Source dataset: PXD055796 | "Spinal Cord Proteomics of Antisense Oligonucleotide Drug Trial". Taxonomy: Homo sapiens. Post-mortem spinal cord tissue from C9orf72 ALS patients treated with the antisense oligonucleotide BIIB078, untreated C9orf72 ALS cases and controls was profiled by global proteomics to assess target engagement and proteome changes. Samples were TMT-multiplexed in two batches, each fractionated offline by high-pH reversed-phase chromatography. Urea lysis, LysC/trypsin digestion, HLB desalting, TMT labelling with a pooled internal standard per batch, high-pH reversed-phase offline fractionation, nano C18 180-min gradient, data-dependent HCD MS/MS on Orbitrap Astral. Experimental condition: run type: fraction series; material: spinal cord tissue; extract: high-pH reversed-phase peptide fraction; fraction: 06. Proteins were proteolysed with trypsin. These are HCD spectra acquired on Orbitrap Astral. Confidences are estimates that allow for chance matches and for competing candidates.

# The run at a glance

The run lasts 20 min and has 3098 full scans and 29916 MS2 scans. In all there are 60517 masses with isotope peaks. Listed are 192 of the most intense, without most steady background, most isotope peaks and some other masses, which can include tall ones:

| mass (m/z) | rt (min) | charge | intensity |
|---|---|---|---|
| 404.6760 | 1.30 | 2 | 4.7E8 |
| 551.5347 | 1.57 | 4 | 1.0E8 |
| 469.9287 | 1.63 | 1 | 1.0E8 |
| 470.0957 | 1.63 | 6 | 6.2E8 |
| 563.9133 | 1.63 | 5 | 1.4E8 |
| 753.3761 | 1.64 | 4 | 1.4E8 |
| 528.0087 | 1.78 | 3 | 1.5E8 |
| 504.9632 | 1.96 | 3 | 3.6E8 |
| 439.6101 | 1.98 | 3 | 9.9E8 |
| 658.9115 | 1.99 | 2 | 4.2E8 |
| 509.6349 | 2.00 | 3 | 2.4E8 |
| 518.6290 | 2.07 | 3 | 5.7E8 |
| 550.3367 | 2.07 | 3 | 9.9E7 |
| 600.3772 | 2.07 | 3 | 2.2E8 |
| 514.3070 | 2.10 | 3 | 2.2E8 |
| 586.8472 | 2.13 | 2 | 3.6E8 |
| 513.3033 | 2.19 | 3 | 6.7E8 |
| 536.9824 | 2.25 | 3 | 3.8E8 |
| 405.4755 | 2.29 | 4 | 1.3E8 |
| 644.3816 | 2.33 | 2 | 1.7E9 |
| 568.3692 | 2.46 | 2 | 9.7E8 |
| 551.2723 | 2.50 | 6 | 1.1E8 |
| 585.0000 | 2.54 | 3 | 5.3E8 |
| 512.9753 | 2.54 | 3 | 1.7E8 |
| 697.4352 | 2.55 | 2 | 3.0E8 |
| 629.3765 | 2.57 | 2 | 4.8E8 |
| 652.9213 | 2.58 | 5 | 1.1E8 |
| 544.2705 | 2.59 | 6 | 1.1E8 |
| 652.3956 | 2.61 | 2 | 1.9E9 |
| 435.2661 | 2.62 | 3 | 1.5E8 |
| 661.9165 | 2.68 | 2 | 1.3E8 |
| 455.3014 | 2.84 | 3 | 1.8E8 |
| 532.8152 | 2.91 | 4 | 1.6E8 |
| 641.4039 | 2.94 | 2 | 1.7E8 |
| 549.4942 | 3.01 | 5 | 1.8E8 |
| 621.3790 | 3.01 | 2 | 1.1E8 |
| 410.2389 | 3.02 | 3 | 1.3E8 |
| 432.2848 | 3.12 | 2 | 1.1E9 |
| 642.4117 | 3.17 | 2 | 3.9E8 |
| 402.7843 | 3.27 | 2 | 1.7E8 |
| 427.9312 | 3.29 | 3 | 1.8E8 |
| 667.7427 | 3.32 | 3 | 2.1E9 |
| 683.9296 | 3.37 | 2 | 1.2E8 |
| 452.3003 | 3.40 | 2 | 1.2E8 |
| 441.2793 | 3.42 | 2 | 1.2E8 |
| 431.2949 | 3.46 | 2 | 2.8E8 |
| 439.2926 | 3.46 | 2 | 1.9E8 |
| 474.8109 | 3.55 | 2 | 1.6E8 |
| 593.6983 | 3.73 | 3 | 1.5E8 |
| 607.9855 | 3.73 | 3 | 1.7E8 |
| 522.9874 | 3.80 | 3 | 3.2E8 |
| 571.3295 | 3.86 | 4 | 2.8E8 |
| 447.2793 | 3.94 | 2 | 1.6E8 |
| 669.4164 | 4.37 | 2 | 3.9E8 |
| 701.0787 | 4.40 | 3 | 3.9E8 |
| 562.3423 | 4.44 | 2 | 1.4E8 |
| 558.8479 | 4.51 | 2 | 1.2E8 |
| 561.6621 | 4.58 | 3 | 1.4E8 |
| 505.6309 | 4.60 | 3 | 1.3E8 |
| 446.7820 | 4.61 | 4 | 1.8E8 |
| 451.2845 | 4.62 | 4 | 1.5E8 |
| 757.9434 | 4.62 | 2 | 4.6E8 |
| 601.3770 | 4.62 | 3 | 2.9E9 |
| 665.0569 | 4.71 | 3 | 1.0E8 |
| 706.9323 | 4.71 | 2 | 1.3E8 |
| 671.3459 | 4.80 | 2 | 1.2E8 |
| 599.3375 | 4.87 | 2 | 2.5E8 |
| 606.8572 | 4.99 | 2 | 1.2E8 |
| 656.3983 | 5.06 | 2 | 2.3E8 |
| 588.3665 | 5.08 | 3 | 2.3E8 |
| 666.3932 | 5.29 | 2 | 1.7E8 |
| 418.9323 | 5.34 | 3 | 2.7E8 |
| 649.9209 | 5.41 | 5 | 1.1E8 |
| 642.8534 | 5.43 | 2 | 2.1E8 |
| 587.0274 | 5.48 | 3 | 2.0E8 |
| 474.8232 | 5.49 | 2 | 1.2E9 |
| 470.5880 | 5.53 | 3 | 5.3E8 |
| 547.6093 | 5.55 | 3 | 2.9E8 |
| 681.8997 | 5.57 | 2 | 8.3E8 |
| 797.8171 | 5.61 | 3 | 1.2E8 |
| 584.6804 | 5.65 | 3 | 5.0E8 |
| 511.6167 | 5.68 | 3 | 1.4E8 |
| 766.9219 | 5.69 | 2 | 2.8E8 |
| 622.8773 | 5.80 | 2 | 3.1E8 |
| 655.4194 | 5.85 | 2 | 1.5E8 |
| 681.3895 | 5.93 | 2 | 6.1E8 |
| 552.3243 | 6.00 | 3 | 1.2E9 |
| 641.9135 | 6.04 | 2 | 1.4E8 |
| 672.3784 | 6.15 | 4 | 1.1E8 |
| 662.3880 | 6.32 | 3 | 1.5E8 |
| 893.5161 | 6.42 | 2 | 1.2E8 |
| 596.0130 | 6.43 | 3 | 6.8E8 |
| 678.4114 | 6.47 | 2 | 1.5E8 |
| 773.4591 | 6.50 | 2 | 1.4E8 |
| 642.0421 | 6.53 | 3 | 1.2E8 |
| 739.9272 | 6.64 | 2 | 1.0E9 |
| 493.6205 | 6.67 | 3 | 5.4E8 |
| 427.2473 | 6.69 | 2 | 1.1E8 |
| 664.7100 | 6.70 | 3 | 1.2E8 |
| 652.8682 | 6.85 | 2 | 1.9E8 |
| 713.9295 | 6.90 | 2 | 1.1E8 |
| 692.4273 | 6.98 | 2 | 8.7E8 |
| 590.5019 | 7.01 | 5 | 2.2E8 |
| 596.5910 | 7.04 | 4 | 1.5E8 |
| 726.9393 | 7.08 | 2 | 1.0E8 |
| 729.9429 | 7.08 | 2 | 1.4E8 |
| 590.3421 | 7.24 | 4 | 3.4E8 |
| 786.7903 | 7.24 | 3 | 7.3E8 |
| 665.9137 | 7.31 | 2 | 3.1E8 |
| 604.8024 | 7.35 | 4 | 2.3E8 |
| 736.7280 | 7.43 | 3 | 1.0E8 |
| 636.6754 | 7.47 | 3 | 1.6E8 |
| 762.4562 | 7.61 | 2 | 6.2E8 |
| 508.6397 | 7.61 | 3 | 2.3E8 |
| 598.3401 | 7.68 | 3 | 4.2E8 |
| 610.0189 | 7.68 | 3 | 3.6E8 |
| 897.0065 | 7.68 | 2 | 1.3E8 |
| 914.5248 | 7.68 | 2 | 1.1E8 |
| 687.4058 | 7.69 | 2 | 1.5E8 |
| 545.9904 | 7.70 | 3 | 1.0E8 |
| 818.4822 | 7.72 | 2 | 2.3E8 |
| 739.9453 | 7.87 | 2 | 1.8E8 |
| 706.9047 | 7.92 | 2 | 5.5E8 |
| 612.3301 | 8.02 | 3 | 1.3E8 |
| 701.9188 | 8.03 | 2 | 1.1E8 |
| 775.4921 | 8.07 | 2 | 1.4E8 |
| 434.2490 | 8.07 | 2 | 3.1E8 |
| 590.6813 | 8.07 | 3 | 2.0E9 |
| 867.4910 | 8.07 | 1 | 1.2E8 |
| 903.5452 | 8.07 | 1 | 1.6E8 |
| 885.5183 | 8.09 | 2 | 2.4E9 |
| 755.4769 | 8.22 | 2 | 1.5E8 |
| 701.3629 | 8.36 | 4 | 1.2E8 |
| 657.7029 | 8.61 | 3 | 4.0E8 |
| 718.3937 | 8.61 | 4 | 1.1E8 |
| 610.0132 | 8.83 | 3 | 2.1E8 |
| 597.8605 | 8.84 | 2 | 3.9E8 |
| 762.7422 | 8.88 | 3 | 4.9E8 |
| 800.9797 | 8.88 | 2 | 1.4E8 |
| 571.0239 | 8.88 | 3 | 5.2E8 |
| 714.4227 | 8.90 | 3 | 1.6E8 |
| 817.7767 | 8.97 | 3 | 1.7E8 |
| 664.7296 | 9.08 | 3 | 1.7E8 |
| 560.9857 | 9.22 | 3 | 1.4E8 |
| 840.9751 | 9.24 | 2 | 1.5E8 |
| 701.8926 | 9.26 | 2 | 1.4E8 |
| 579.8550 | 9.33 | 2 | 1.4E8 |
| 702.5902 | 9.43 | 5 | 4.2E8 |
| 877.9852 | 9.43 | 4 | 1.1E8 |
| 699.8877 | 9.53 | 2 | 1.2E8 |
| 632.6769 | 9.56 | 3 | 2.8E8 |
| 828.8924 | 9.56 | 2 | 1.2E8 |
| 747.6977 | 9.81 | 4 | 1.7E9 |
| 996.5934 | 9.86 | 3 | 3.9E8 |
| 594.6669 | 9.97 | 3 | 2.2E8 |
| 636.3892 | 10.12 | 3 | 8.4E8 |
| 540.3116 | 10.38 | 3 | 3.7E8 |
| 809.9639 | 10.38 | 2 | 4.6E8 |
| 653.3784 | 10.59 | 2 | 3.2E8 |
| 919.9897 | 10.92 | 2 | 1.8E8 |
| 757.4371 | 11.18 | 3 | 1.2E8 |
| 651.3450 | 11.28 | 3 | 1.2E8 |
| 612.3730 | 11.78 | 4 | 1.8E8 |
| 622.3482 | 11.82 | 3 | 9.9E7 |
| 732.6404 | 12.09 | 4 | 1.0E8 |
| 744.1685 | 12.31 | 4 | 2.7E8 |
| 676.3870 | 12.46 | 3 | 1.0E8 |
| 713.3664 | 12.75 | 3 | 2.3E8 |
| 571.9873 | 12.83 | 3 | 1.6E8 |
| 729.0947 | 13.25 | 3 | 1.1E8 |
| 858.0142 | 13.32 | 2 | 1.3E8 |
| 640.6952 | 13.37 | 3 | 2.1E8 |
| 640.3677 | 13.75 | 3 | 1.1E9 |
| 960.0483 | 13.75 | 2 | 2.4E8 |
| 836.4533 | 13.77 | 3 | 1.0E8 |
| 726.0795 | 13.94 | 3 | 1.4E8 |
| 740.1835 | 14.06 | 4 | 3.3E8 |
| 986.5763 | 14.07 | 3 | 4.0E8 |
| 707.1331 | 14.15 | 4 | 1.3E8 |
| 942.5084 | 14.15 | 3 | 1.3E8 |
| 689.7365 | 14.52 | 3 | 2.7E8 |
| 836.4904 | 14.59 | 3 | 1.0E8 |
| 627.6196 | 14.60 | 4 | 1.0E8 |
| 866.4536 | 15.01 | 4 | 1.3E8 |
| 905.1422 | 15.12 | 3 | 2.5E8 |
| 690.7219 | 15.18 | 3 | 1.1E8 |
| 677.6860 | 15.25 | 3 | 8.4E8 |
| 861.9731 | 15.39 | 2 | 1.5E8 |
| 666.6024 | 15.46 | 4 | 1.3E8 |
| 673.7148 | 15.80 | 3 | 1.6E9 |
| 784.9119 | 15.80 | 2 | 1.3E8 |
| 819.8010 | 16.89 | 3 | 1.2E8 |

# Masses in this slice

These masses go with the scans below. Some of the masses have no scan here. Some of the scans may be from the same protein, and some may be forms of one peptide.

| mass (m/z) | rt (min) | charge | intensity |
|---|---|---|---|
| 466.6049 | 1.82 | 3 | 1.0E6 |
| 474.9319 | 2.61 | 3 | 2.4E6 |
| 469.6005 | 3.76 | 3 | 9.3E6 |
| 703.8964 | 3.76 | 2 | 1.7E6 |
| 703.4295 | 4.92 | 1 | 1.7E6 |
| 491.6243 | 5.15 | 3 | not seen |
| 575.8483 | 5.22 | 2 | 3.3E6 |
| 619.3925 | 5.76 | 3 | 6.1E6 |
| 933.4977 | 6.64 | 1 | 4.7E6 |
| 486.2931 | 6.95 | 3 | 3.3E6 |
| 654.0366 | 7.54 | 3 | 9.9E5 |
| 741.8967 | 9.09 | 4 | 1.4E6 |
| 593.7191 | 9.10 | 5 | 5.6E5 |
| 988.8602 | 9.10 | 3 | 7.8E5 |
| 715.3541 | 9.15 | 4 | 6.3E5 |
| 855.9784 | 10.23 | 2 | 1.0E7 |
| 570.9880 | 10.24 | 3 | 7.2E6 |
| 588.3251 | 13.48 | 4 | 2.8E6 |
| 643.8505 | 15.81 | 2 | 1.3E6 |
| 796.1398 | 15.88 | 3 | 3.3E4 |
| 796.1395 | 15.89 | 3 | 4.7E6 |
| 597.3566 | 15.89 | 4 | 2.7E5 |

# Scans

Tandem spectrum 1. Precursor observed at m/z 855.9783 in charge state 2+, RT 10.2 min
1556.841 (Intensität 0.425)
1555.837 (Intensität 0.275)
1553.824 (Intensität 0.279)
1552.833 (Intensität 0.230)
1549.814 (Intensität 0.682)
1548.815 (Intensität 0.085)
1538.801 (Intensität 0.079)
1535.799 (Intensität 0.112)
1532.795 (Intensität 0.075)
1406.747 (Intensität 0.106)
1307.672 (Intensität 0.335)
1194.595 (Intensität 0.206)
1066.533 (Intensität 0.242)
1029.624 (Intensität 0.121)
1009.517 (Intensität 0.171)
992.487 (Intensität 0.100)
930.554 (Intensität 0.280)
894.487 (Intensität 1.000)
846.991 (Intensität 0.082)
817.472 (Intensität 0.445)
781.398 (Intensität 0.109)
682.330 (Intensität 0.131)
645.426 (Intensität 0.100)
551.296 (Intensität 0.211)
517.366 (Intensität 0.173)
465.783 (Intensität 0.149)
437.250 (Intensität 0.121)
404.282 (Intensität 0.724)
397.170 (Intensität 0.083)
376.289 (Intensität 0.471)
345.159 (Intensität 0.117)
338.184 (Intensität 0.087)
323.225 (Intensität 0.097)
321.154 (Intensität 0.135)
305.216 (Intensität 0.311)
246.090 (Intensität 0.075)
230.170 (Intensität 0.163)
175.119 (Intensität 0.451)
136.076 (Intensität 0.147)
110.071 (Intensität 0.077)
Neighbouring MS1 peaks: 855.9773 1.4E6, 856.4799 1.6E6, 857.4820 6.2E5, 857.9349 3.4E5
Interpretation: (+304.21)-VLQGDLVMNVYR
How sure: secure
Other possibilities: nothing close
Protein: Fatty acid synthase (FASN, P49327)
Ion assignments:
- immonium Y, 136.076
- y1, 175.119
- MN internal, 246.090
- intact tag, 305.216
- y2-NH3, 321.154
- y2, 338.184
- VMN internal, 345.159
- a1, 376.289
- b1, 404.282
- y3, 437.250
- b2, 517.366
- y4, 551.296
- b3, 645.426
- y5, 682.330
- y6, 781.398
- b5, 817.472
- y7, 894.487
- b6, 930.554
- y8-NH3, 992.487
- y8, 1009.517
- b7, 1029.624
- y9, 1066.533
- y10, 1194.595
- y11, 1307.672

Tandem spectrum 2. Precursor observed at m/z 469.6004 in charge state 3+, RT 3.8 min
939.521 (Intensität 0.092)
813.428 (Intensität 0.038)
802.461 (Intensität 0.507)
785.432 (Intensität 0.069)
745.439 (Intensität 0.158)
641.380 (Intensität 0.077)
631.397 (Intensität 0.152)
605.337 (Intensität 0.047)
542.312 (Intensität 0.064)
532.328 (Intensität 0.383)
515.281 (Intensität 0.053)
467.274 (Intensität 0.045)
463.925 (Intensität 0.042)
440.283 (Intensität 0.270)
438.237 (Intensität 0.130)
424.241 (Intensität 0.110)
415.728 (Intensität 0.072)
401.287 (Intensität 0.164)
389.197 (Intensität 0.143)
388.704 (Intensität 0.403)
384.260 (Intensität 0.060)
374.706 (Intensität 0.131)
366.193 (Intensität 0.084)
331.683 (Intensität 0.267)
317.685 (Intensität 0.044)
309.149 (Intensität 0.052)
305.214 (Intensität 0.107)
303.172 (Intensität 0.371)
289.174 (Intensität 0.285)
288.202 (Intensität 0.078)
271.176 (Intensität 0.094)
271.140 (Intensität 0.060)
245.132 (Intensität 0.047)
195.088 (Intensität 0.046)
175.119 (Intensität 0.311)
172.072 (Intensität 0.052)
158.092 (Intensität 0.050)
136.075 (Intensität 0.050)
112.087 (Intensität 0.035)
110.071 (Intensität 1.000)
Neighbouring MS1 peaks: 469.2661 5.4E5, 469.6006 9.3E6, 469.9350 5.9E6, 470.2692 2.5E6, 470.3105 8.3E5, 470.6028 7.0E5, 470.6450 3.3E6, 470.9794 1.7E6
Interpretation: (+304.21)-YHGNVMLLR
How sure: secure
Other possibilities: nothing close
Protein: Fatty acid synthase (FASN, P49327)
Ion assignments:
- immonium H, 110.071
- immonium R-NH3, 112.087
- immonium Y, 136.075
- y1-NH3, 158.092
- GN internal, 172.072
- y1, 175.119
- HG internal, 195.088
- ML internal, 245.132
- GNV internal, 271.140
- y2-NH3, 271.176
- y2, 288.202
- b2^2, 303.172
- intact tag, 305.214
- b3^2, 331.683
- y3-NH3, 384.260
- b4^2, 388.704
- y3, 401.287
- b5^2, 438.237
- a1, 440.283
- p-NH3^3, 463.925
- y4, 532.328
- b2, 605.337
- y5, 631.397
- y6, 745.439
- y7-NH3, 785.432
- y7, 802.461
- y8, 939.521

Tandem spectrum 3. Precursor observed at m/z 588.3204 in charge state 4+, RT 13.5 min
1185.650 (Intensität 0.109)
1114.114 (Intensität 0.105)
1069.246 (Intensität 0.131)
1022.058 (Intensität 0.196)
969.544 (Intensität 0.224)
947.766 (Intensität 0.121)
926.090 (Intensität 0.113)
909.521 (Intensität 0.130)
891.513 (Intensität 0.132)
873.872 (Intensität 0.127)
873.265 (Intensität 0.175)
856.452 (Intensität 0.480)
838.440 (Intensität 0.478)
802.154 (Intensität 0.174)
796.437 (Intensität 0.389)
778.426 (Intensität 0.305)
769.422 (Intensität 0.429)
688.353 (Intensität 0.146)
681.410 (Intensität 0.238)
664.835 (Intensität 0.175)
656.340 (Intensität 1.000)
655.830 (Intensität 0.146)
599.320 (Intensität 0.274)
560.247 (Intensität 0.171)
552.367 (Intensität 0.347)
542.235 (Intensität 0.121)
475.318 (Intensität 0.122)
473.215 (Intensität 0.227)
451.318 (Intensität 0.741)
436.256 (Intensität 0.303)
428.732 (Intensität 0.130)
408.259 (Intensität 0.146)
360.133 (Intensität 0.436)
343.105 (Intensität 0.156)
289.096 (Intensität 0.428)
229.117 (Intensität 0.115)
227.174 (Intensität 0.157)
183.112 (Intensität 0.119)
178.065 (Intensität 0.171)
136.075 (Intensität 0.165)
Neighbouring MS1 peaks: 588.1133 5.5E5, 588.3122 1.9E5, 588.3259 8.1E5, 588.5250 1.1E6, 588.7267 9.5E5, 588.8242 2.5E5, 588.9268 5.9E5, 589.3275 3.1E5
Interpretation: (+304.21)-MYGISLC(+57.02)QAILDETK(+304.21)
How sure: secure
Other possibilities: nothing close
Protein: Annexin A1 (ANXA1, P04083)
Ion assignments:
- immonium Y, 136.075
- IL internal, 227.174
- LD internal, 229.117
- C(+57.02)Q internal, 289.096
- C(+57.02)QA internal, 360.133
- a1, 408.259
- b1, 436.256
- y1, 451.318
- LC(+57.02)QA internal, 473.215
- y2, 552.367
- b2, 599.320
- b3, 656.340
- y3, 681.410
- b4, 769.422
- y4-H2O, 778.426
- y4, 796.437
- b5-H2O, 838.440
- b5, 856.452
- y5-H2O, 891.513
- y5, 909.521
- b6, 969.544

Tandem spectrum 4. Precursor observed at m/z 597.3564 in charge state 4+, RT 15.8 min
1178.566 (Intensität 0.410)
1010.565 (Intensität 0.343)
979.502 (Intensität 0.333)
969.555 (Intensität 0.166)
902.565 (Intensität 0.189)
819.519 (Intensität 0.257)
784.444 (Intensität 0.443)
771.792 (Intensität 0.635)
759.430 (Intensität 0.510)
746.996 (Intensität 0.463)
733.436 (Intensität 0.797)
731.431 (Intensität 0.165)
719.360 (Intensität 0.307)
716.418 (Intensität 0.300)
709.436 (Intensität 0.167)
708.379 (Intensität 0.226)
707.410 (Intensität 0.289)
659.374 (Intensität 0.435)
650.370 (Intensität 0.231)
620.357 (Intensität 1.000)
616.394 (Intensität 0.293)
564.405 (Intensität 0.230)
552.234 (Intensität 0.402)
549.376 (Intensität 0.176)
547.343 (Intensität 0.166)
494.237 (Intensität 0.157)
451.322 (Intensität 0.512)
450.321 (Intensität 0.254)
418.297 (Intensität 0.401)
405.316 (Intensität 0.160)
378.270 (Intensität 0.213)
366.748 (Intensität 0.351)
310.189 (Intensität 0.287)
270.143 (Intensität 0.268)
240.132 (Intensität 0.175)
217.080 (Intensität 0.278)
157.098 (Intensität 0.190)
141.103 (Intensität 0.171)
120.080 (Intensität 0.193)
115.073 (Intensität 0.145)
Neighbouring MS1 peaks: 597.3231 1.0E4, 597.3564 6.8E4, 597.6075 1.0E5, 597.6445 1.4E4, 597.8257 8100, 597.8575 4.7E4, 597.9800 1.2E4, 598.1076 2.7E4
Interpretation: (+304.21)-LPEDPLLSGLLDSPALK(+304.21)
How sure: probable
Other possibilities: nothing close
Protein: Fatty acid synthase (FASN, P49327)
Ion assignments:
- y4^2, 366.748
- b1, 418.297
- y1, 451.322
- y2, 564.405
- a3, 616.394
- y11^2, 709.436
- b4, 759.430
- y5, 819.519
- b6, 969.555

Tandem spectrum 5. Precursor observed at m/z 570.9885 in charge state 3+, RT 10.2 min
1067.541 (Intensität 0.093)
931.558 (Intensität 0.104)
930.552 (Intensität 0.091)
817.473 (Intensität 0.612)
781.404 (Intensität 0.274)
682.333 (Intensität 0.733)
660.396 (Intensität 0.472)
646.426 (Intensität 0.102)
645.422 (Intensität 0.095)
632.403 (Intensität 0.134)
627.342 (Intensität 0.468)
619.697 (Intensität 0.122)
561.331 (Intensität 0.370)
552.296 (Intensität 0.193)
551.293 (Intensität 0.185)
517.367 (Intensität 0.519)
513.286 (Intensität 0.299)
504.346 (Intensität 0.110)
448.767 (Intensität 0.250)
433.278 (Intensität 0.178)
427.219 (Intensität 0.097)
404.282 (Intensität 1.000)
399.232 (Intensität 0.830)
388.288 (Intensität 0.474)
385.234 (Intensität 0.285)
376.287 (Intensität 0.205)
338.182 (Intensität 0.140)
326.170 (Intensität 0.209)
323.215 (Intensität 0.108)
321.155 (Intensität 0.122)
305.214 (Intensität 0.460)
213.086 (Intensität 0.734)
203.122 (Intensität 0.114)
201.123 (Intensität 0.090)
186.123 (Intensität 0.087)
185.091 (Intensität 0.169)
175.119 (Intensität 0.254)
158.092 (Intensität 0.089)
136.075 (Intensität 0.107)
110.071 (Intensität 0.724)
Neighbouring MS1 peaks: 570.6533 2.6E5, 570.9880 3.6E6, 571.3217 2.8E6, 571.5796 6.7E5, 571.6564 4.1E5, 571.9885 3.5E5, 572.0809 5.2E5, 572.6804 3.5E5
Same neutral mass as scan 1, in a different charge state and at about the same time. Recurring here: scan 1's b3, b5, b6, y1, y2, y4, y5 and y6.
Interpretation: (+304.21)-VLQGDLVMNVYR
How sure: secure
Other possibilities: nothing close
Protein: Fatty acid synthase (FASN, P49327)
Ion assignments:
- immonium Y, 136.075
- y1-NH3, 158.092
- y1, 175.119
- intact tag, 305.214
- y2-NH3, 321.155
- y2, 338.182
- a1, 376.287
- b1, 404.282
- b2, 517.367
- y4, 551.293
- b3, 645.422
- y5, 682.333
- y6, 781.404
- b5, 817.473
- b6, 930.552
- b6 iso1, 931.558

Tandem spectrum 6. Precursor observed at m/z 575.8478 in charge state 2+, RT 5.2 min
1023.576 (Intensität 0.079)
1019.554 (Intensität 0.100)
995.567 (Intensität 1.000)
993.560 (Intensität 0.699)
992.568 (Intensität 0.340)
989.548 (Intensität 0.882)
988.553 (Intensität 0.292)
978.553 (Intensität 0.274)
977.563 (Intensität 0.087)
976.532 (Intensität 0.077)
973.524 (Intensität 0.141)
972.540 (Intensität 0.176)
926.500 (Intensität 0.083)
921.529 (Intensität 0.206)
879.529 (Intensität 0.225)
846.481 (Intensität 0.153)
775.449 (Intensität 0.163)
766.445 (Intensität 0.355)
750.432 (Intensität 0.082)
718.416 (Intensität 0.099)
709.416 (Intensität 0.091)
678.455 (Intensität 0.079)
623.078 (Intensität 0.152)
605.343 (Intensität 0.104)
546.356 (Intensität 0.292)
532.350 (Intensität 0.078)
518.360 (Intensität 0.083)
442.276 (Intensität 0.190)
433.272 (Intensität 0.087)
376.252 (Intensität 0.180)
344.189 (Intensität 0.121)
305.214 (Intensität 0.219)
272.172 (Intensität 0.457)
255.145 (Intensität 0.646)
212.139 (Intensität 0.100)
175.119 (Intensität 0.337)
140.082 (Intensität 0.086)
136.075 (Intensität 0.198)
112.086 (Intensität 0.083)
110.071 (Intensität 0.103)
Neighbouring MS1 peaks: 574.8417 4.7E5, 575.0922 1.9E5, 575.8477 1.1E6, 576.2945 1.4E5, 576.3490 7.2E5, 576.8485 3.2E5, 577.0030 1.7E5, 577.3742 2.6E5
Interpretation: (+304.21)-AGLYGLPR
How sure: secure
Other possibilities: nothing close
Protein: Fatty acid synthase (FASN, P49327)
Ion assignments:
- immonium R-NH3, 112.086
- immonium Y, 136.075
- y1, 175.119
- y2-NH3, 255.145
- y2, 272.172
- intact tag, 305.214
- b1, 376.252
- b2, 433.272
- y4, 442.276
- a3, 518.360
- b3, 546.356
- y5, 605.343
- b4, 709.416
- y6, 718.416
- b5, 766.445
- y7, 775.449
- b6, 879.529

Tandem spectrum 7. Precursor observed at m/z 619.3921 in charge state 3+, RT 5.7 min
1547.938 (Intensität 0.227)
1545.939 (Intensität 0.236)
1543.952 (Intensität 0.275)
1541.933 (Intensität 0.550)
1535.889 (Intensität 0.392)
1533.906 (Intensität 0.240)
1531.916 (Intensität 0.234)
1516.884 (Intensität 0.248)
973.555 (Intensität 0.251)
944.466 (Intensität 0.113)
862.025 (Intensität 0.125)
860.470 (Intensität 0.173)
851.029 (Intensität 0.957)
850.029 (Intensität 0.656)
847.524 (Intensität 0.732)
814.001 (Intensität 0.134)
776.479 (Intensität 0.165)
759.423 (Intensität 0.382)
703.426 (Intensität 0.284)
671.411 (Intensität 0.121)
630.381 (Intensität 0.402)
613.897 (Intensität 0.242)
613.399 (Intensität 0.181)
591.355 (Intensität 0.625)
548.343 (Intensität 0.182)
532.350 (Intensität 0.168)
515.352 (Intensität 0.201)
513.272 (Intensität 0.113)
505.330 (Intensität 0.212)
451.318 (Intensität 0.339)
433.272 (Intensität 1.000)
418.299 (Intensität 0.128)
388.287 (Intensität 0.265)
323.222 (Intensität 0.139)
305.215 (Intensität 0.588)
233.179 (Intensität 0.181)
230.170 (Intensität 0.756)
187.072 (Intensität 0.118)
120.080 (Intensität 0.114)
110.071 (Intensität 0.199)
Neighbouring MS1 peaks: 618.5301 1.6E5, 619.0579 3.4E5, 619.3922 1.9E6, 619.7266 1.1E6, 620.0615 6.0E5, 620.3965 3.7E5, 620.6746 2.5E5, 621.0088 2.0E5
Interpretation: (+304.21)-PLDETLK(+304.21)K(+304.21)
How sure: secure
Other possibilities: nothing close
Protein: Annexin A1 (ANXA1, P04083)
Ion assignments:
- intact tag, 305.215
- y1, 451.318
- b2, 515.352
- p-H2O^3, 613.399
- y5^2, 613.897
- b3, 630.381
- y6^2, 671.411
- b7^2, 703.426
- b4, 759.423
- ETLK(+304.21) internal, 776.479
- b5, 860.470
- b6, 973.555

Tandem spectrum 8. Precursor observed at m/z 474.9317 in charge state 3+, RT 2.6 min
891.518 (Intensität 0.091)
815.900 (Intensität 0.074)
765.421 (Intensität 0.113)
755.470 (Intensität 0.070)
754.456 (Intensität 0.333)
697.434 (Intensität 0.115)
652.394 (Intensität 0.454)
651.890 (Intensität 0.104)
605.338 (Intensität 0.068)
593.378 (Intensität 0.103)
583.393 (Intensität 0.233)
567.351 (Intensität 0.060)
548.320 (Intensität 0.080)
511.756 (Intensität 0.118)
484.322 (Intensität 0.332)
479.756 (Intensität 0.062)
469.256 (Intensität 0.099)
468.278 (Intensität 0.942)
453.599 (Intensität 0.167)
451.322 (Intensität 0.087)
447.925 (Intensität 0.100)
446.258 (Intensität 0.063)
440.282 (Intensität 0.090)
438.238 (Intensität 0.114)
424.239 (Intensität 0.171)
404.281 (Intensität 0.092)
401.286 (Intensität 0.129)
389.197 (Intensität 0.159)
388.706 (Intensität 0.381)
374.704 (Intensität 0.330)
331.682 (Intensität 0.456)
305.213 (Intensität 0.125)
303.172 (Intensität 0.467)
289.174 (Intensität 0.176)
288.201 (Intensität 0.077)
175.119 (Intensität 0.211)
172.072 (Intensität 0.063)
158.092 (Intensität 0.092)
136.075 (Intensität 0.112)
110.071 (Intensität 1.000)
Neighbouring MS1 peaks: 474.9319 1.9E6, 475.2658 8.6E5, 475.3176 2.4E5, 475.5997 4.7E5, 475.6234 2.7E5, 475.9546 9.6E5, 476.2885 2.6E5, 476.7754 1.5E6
Relative to scan 2, this peptide measures about 15.99 Da heavier. Shared peaks include that scan's b2, b2^2, b3^2, b4^2, b5^2, y1, y2 and y3. Moved by the same mass: scan 2's y4 to 548.320.
Interpretation: (+304.21)-YHGNVM(+15.99)LLR
How sure: secure
Other possibilities: nothing close
Protein: Fatty acid synthase (FASN, P49327)
Ion assignments:
- immonium H, 110.071
- immonium Y, 136.075
- y1-NH3, 158.092
- GN internal, 172.072
- y1, 175.119
- y2, 288.201
- b2^2, 303.172
- intact tag, 305.213
- b3^2, 331.682
- b4^2, 388.706
- y3, 401.286
- b5^2, 438.238
- a1, 440.282
- p-CH4SO^3, 453.599
- b1, 468.278
- p-NH3^3, 469.256
- y4-CH4SO, 484.322
- b6^2, 511.756
- y4, 548.320
- y5-CH4SO, 583.393
- b2, 605.338
- y6-CH4SO, 697.434
- y7-CH4SO, 754.456
- y8-CH4SO, 891.518

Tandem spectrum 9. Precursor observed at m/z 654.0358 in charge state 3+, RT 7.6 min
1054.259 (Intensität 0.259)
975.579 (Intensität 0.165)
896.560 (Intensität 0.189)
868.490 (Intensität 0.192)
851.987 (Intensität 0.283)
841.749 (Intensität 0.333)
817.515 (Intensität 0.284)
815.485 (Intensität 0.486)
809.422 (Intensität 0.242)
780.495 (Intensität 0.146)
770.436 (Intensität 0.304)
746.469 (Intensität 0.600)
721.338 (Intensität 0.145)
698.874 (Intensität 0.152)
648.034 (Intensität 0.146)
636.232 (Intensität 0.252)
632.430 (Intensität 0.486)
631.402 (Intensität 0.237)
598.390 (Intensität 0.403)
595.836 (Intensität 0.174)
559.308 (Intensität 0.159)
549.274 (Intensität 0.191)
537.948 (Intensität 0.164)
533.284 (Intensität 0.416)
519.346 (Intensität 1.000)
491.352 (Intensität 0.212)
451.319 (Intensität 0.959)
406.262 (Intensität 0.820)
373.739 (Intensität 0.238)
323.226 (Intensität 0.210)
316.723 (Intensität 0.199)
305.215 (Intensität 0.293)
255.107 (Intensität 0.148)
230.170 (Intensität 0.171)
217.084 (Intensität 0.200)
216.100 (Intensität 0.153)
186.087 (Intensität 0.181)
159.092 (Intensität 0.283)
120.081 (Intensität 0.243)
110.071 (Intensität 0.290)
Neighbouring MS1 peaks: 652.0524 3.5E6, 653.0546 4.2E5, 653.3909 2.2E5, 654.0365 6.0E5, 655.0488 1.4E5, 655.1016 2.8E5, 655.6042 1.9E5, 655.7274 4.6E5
Interpretation: (+304.21)-TILNAGTNTDGFK(+304.21)
How sure: secure
Other possibilities: nothing close
Protein: Fatty acid synthase (FASN, P49327)
Ion assignments:
- immonium F, 120.081
- NA internal, 186.087
- TN internal, 216.100
- TD internal, 217.084
- intact tag, 305.215
- b1, 406.262
- y1, 451.319
- a2, 491.352
- b2, 519.346
- y2, 598.390
- b3, 632.430
- p-H2O^3, 648.034
- b4, 746.469
- y4, 770.436
- b5, 817.515
- b7, 975.579

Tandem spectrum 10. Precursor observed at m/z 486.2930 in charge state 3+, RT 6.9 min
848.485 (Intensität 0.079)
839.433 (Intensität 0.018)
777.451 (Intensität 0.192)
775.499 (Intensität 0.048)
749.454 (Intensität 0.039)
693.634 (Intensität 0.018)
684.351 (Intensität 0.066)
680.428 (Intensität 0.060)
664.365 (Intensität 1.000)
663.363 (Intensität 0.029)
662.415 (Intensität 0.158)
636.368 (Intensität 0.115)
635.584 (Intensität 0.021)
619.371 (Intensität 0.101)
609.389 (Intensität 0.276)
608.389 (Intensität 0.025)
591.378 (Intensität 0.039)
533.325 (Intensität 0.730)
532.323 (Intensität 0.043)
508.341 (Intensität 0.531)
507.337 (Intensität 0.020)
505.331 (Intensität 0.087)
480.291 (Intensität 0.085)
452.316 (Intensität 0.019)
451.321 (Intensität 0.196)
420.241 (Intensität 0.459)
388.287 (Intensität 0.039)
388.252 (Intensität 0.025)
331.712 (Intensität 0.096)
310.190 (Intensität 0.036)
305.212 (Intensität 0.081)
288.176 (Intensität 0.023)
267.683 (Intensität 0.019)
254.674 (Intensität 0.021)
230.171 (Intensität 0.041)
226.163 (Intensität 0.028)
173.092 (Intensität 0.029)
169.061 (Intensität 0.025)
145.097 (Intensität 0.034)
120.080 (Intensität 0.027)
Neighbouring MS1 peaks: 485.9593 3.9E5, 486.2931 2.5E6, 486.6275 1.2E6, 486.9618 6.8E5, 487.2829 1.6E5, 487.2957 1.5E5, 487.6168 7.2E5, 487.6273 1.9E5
Interpretation: (+304.21)-DIMLATGK(+304.21)
How sure: secure
Other possibilities: nothing close
Protein: Fatty acid synthase (FASN, P49327)
Ion assignments:
- AT-CO internal, 145.097
- AT internal, 173.092
- y1^2, 226.163
- y2^2, 254.674
- intact tag, 305.212
- y4-H2O^2, 331.712
- y5-H2O^2, 388.252
- b1, 420.241
- y1, 451.321
- p-H2O^3, 480.291
- a2, 505.331
- y2, 508.341
- b2, 533.325
- y3-H2O, 591.378
- y3, 609.389
- a3, 636.368
- y4-H2O, 662.415
- b3, 664.365
- y4, 680.428
- a4, 749.454
- y5-H2O, 775.499
- b4, 777.451
- b5, 848.485

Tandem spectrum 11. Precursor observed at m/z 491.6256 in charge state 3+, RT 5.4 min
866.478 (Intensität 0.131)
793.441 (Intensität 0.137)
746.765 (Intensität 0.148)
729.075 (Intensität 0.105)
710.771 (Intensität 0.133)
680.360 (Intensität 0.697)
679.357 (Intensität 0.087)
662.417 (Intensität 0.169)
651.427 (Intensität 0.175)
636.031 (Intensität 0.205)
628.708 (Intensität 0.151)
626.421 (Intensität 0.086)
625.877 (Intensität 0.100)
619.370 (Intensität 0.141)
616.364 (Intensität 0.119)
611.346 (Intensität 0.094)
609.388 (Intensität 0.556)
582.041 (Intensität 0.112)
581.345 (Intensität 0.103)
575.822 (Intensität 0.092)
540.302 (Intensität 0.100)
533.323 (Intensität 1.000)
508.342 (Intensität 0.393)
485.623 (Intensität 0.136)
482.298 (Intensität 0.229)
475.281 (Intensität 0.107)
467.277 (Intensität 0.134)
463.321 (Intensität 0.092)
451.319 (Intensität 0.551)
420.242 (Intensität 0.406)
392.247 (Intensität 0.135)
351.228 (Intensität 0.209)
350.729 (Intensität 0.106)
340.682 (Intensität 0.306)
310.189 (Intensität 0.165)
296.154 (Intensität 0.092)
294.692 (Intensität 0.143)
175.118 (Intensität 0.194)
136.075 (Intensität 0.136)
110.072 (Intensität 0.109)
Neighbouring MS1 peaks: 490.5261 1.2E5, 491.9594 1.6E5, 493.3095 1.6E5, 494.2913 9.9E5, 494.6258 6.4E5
Compared with scan 10, the neutral mass is about 16.00 Da heavier. The peaks in common include that scan's b1, b2, y1, y2 and y3. Shifted by that mass: scan 10's b3 to 680.360, b4 to 793.441.
Interpretation: (+304.21)-DIM(+15.99)LATGK(+304.21)
How sure: secure
Other possibilities: nothing close
Protein: Fatty acid synthase (FASN, P49327)
Ion assignments:
- a1, 392.247
- b1, 420.242
- y1, 451.319
- p-H2O^3, 485.623
- y2, 508.342
- b2, 533.323
- y3, 609.388
- b3-CH4SO, 616.364
- y4-H2O, 662.417
- b3, 680.360
- b4, 793.441

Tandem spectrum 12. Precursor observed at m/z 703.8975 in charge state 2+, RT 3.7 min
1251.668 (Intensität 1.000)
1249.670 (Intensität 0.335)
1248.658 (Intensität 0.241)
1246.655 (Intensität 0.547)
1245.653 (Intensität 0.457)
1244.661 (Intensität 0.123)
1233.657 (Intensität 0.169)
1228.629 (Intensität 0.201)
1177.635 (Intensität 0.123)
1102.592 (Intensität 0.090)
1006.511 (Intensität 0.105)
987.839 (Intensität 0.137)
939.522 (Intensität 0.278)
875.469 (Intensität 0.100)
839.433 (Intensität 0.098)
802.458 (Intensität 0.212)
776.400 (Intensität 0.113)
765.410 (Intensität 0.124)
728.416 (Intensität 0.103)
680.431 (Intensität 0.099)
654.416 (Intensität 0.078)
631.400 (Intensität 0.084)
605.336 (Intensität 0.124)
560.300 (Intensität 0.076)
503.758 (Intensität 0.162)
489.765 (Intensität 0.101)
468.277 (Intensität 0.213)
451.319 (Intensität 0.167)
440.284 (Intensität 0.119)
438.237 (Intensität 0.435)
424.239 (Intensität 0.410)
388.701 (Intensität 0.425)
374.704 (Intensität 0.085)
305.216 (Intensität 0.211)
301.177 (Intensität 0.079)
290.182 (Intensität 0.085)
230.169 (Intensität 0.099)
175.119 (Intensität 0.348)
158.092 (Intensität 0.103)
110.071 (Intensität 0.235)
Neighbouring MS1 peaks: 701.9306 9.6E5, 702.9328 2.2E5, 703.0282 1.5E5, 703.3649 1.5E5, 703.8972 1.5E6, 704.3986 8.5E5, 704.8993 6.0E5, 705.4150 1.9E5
Same neutral mass as scan 2, in a different charge state and at about the same time. Recurring here: that scan's b2, b4^2, b5^2, y1, y5, y7 and y8.
Interpretation: (+304.21)-YHGNVMLLR
How sure: secure
Other possibilities: nothing close
Protein: Fatty acid synthase (FASN, P49327)
Ion assignments:
- immonium H, 110.071
- y1-NH3, 158.092
- y1, 175.119
- intact tag, 305.216
- b4^2, 388.701
- b5^2, 438.237
- a1, 440.284
- b1, 468.277
- b6^2, 503.758
- b7^2, 560.300
- b2, 605.336
- y5, 631.400
- y6-NH3, 728.416
- b4, 776.400
- y7, 802.458
- b5, 875.469
- y8, 939.522
- b6, 1006.511

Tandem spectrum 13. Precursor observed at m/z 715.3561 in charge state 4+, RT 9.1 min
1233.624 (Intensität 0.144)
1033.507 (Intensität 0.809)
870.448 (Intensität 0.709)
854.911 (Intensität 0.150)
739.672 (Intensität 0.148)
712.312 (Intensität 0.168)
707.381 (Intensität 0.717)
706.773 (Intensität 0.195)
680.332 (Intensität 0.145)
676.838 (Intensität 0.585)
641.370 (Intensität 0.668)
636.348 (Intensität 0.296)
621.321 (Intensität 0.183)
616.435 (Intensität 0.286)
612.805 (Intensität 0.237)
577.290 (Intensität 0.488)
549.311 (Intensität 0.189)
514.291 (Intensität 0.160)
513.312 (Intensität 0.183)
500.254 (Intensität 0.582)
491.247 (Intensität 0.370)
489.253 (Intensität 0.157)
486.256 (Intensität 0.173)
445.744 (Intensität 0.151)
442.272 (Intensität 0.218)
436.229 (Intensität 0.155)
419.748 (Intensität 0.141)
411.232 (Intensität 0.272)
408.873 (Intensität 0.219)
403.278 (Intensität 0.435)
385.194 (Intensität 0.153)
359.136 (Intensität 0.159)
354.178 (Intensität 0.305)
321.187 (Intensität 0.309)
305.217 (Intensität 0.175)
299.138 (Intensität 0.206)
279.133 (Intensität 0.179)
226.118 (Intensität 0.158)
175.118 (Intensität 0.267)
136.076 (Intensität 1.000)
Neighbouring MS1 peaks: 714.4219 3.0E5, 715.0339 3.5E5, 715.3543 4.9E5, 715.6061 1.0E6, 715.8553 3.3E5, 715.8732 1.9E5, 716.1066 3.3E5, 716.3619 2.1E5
Interpretation: (+304.21)-HAQPTC(+57.02)PGAQLC(+57.02)TVYYASLNFR
How sure: secure
Other possibilities: nothing close
Protein: Fatty acid synthase (FASN, P49327)
Ion assignments:
- immonium Y, 136.076
- y1, 175.118
- QP internal, 226.118
- b3^2, 321.187
- PGAQ internal, 354.178
- PTC(+57.02) internal, 359.136
- b5-H2O^2, 411.232
- y3, 436.229
- b1, 442.272
- b6-H2O^2, 491.247
- b6^2, 500.254
- b2, 513.312
- y4, 549.311
- b8^2, 577.290
- b9^2, 612.805
- y5, 636.348
- b3, 641.370
- b10^2, 676.838
- y6, 707.381
- b13-H2O^2, 854.911
- y7, 870.448
- y8, 1033.507
- y10, 1233.624

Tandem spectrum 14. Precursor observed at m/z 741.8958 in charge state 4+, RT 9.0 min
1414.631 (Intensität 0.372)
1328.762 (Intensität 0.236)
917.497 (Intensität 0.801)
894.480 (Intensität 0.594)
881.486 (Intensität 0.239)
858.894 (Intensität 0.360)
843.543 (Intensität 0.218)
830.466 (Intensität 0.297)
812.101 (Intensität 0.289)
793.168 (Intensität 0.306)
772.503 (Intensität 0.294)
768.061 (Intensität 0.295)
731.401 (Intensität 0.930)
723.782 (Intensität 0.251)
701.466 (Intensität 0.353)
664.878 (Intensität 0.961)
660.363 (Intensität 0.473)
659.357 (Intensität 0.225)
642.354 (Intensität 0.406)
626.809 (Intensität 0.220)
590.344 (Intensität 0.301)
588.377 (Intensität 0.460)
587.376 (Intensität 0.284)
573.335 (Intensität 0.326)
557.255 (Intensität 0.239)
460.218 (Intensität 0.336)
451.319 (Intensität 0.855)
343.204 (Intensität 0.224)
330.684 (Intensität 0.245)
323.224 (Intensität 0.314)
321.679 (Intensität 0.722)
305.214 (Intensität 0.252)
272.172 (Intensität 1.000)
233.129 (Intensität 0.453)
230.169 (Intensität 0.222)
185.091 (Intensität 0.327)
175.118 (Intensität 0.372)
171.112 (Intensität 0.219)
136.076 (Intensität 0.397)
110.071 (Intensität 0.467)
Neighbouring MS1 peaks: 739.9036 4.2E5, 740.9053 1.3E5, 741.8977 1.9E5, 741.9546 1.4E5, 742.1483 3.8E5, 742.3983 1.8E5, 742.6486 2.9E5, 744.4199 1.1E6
Interpretation: (+304.21)-GGPGSAVSPYPTFNPSSDVAALHK(+304.21)
How sure: secure
Other possibilities: nothing close
Protein: Annexin A1 (ANXA1, P04083)
Ion assignments:
- immonium H, 110.071
- immonium Y, 136.076
- AV internal, 171.112
- SP internal, 185.091
- intact tag, 305.214
- y1, 451.319
- PTFN internal, 460.218
- PSSDVA internal, 557.255
- b4, 573.335
- y2, 588.377
- b5-H2O, 642.354
- b5, 660.363
- y10^2, 664.878
- y3, 701.466
- b6, 731.401
- y4, 772.503
- b7, 830.466
- y5, 843.543
- y14^2, 894.480
- b8, 917.497
- y10, 1328.762

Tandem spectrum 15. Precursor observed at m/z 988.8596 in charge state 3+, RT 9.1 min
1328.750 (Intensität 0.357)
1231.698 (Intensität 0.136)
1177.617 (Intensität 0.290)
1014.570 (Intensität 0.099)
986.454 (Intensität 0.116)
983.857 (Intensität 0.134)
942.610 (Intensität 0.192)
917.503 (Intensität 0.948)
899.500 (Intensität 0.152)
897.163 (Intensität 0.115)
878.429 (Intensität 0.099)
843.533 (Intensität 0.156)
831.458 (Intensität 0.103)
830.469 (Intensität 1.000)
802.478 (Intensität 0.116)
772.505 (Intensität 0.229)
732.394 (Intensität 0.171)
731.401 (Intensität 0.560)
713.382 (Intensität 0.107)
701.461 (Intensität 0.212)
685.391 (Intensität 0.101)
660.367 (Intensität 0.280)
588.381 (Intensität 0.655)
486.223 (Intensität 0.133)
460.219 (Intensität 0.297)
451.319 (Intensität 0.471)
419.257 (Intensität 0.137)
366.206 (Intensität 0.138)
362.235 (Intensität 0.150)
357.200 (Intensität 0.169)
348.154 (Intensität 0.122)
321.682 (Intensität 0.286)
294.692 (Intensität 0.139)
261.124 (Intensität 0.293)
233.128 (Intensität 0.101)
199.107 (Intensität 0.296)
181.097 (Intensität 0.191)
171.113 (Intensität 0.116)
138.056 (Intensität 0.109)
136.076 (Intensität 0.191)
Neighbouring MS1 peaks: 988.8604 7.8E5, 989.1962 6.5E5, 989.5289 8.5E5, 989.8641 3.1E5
Same neutral mass as scan 14, in a different charge state and at about the same time. The peaks in common include that scan's b7, b8, y1, y2, y3, y4, y5 and y10.
Interpretation: (+304.21)-GGPGSAVSPYPTFNPSSDVAALHK(+304.21)
How sure: secure
Other possibilities: nothing close
Protein: Annexin A1 (ANXA1, P04083)
Ion assignments:
- immonium Y, 136.076
- AV internal, 171.113
- PT-H2O internal, 181.097
- PT internal, 199.107
- PY-CO internal, 233.128
- PY internal, 261.124
- y2^2, 294.692
- SPY internal, 348.154
- b1, 362.235
- b2, 419.257
- y1, 451.319
- PTFN internal, 460.219
- PSSDV internal, 486.223
- y2, 588.381
- b5, 660.367
- y3, 701.461
- b6-H2O, 713.382
- b6, 731.401
- y4, 772.505
- a7, 802.478
- b7, 830.469
- y5, 843.533
- b8-H2O, 899.500
- b8, 917.503
- y6, 942.610
- b9, 1014.570
- b10, 1177.617
- y9, 1231.698
- y10, 1328.750

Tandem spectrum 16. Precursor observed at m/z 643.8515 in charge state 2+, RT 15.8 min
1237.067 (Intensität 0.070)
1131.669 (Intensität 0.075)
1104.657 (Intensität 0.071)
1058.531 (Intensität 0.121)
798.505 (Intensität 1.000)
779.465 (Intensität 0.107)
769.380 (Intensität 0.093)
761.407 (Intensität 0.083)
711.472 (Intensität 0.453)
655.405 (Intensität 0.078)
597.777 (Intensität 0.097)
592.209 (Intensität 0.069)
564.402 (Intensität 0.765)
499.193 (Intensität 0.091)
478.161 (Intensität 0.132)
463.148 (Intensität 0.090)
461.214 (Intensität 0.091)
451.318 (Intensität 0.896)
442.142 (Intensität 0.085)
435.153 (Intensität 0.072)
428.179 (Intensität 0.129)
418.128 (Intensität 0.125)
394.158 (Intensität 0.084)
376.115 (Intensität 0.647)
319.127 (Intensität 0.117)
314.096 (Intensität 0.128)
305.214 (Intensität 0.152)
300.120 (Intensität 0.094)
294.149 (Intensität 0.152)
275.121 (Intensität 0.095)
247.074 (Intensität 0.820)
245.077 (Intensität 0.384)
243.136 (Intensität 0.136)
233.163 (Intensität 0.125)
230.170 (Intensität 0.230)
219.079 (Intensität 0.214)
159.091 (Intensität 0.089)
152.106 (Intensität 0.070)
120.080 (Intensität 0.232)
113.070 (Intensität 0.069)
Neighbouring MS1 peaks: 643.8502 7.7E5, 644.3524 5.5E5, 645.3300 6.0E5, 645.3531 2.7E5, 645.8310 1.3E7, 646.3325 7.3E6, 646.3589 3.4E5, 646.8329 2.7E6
Interpretation: (+42.01)-AM(+15.99)VSEFLK(+304.21)
How sure: outside chance
Other possibilities: nothing close
Protein: Annexin A1 (ANXA1, P04083), if the peptide is right
Ion assignments:
- immonium F, 120.080
- intact tag, 305.214
- y1, 451.318
- y2, 564.402
- y3, 711.472

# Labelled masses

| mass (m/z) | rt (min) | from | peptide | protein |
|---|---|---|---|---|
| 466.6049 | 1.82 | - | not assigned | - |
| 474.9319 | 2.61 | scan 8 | (+304.21)-YHGNVM(+15.99)LLR | FASN |
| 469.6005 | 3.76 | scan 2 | (+304.21)-YHGNVMLLR | FASN |
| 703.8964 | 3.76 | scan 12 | (+304.21)-YHGNVMLLR | FASN |
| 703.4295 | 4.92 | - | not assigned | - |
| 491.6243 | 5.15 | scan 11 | (+304.21)-DIM(+15.99)LATGK(+304.21) | FASN |
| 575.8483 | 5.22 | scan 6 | (+304.21)-AGLYGLPR | FASN |
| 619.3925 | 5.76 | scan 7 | (+304.21)-PLDETLK(+304.21)K(+304.21) | ANXA1 |
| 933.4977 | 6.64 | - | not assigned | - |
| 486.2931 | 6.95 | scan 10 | (+304.21)-DIMLATGK(+304.21) | FASN |
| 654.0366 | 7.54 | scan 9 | (+304.21)-TILNAGTNTDGFK(+304.21) | FASN |
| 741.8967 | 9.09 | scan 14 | (+304.21)-GGPGSAVSPYPTFNPSSDVAALHK(+304.21) | ANXA1 |
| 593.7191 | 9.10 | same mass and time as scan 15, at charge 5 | (+304.21)-GGPGSAVSPYPTFNPSSDVAALHK(+304.21) | ANXA1 |
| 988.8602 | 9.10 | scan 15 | (+304.21)-GGPGSAVSPYPTFNPSSDVAALHK(+304.21) | ANXA1 |
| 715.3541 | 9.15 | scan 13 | (+304.21)-HAQPTC(+57.02)PGAQLC(+57.02)TVYYASLNFR | FASN |
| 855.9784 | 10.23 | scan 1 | (+304.21)-VLQGDLVMNVYR | FASN |
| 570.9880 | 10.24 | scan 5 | (+304.21)-VLQGDLVMNVYR | FASN |
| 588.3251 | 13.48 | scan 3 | (+304.21)-MYGISLC(+57.02)QAILDETK(+304.21) | ANXA1 |
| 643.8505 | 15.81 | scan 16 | (+42.01)-AM(+15.99)VSEFLK(+304.21) (only a guess) | ANXA1, if the peptide is right |
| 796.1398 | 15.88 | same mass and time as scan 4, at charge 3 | (+304.21)-LPEDPLLSGLLDSPALK(+304.21) | FASN |
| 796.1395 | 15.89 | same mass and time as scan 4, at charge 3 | (+304.21)-LPEDPLLSGLLDSPALK(+304.21) | FASN |
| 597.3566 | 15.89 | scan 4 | (+304.21)-LPEDPLLSGLLDSPALK(+304.21) | FASN |

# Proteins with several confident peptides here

- Scans 1, 2, 4, 5, 6, 8, 9, 10, 11, 12 and 13: 7 peptides of Fatty acid synthase (FASN, P49327). These scans cover residues 42-49, 245-257, 1209-1225, 1496-1507, 1553-1582 and 2439-2447 of its 2511 residues.
- Scans 3, 7, 14 and 15: 3 peptides of Annexin A1 (ANXA1, P04083). These scans cover residues 30-53, 91-98 and 318-332 of its 346 residues. Scan 16 may belong here too.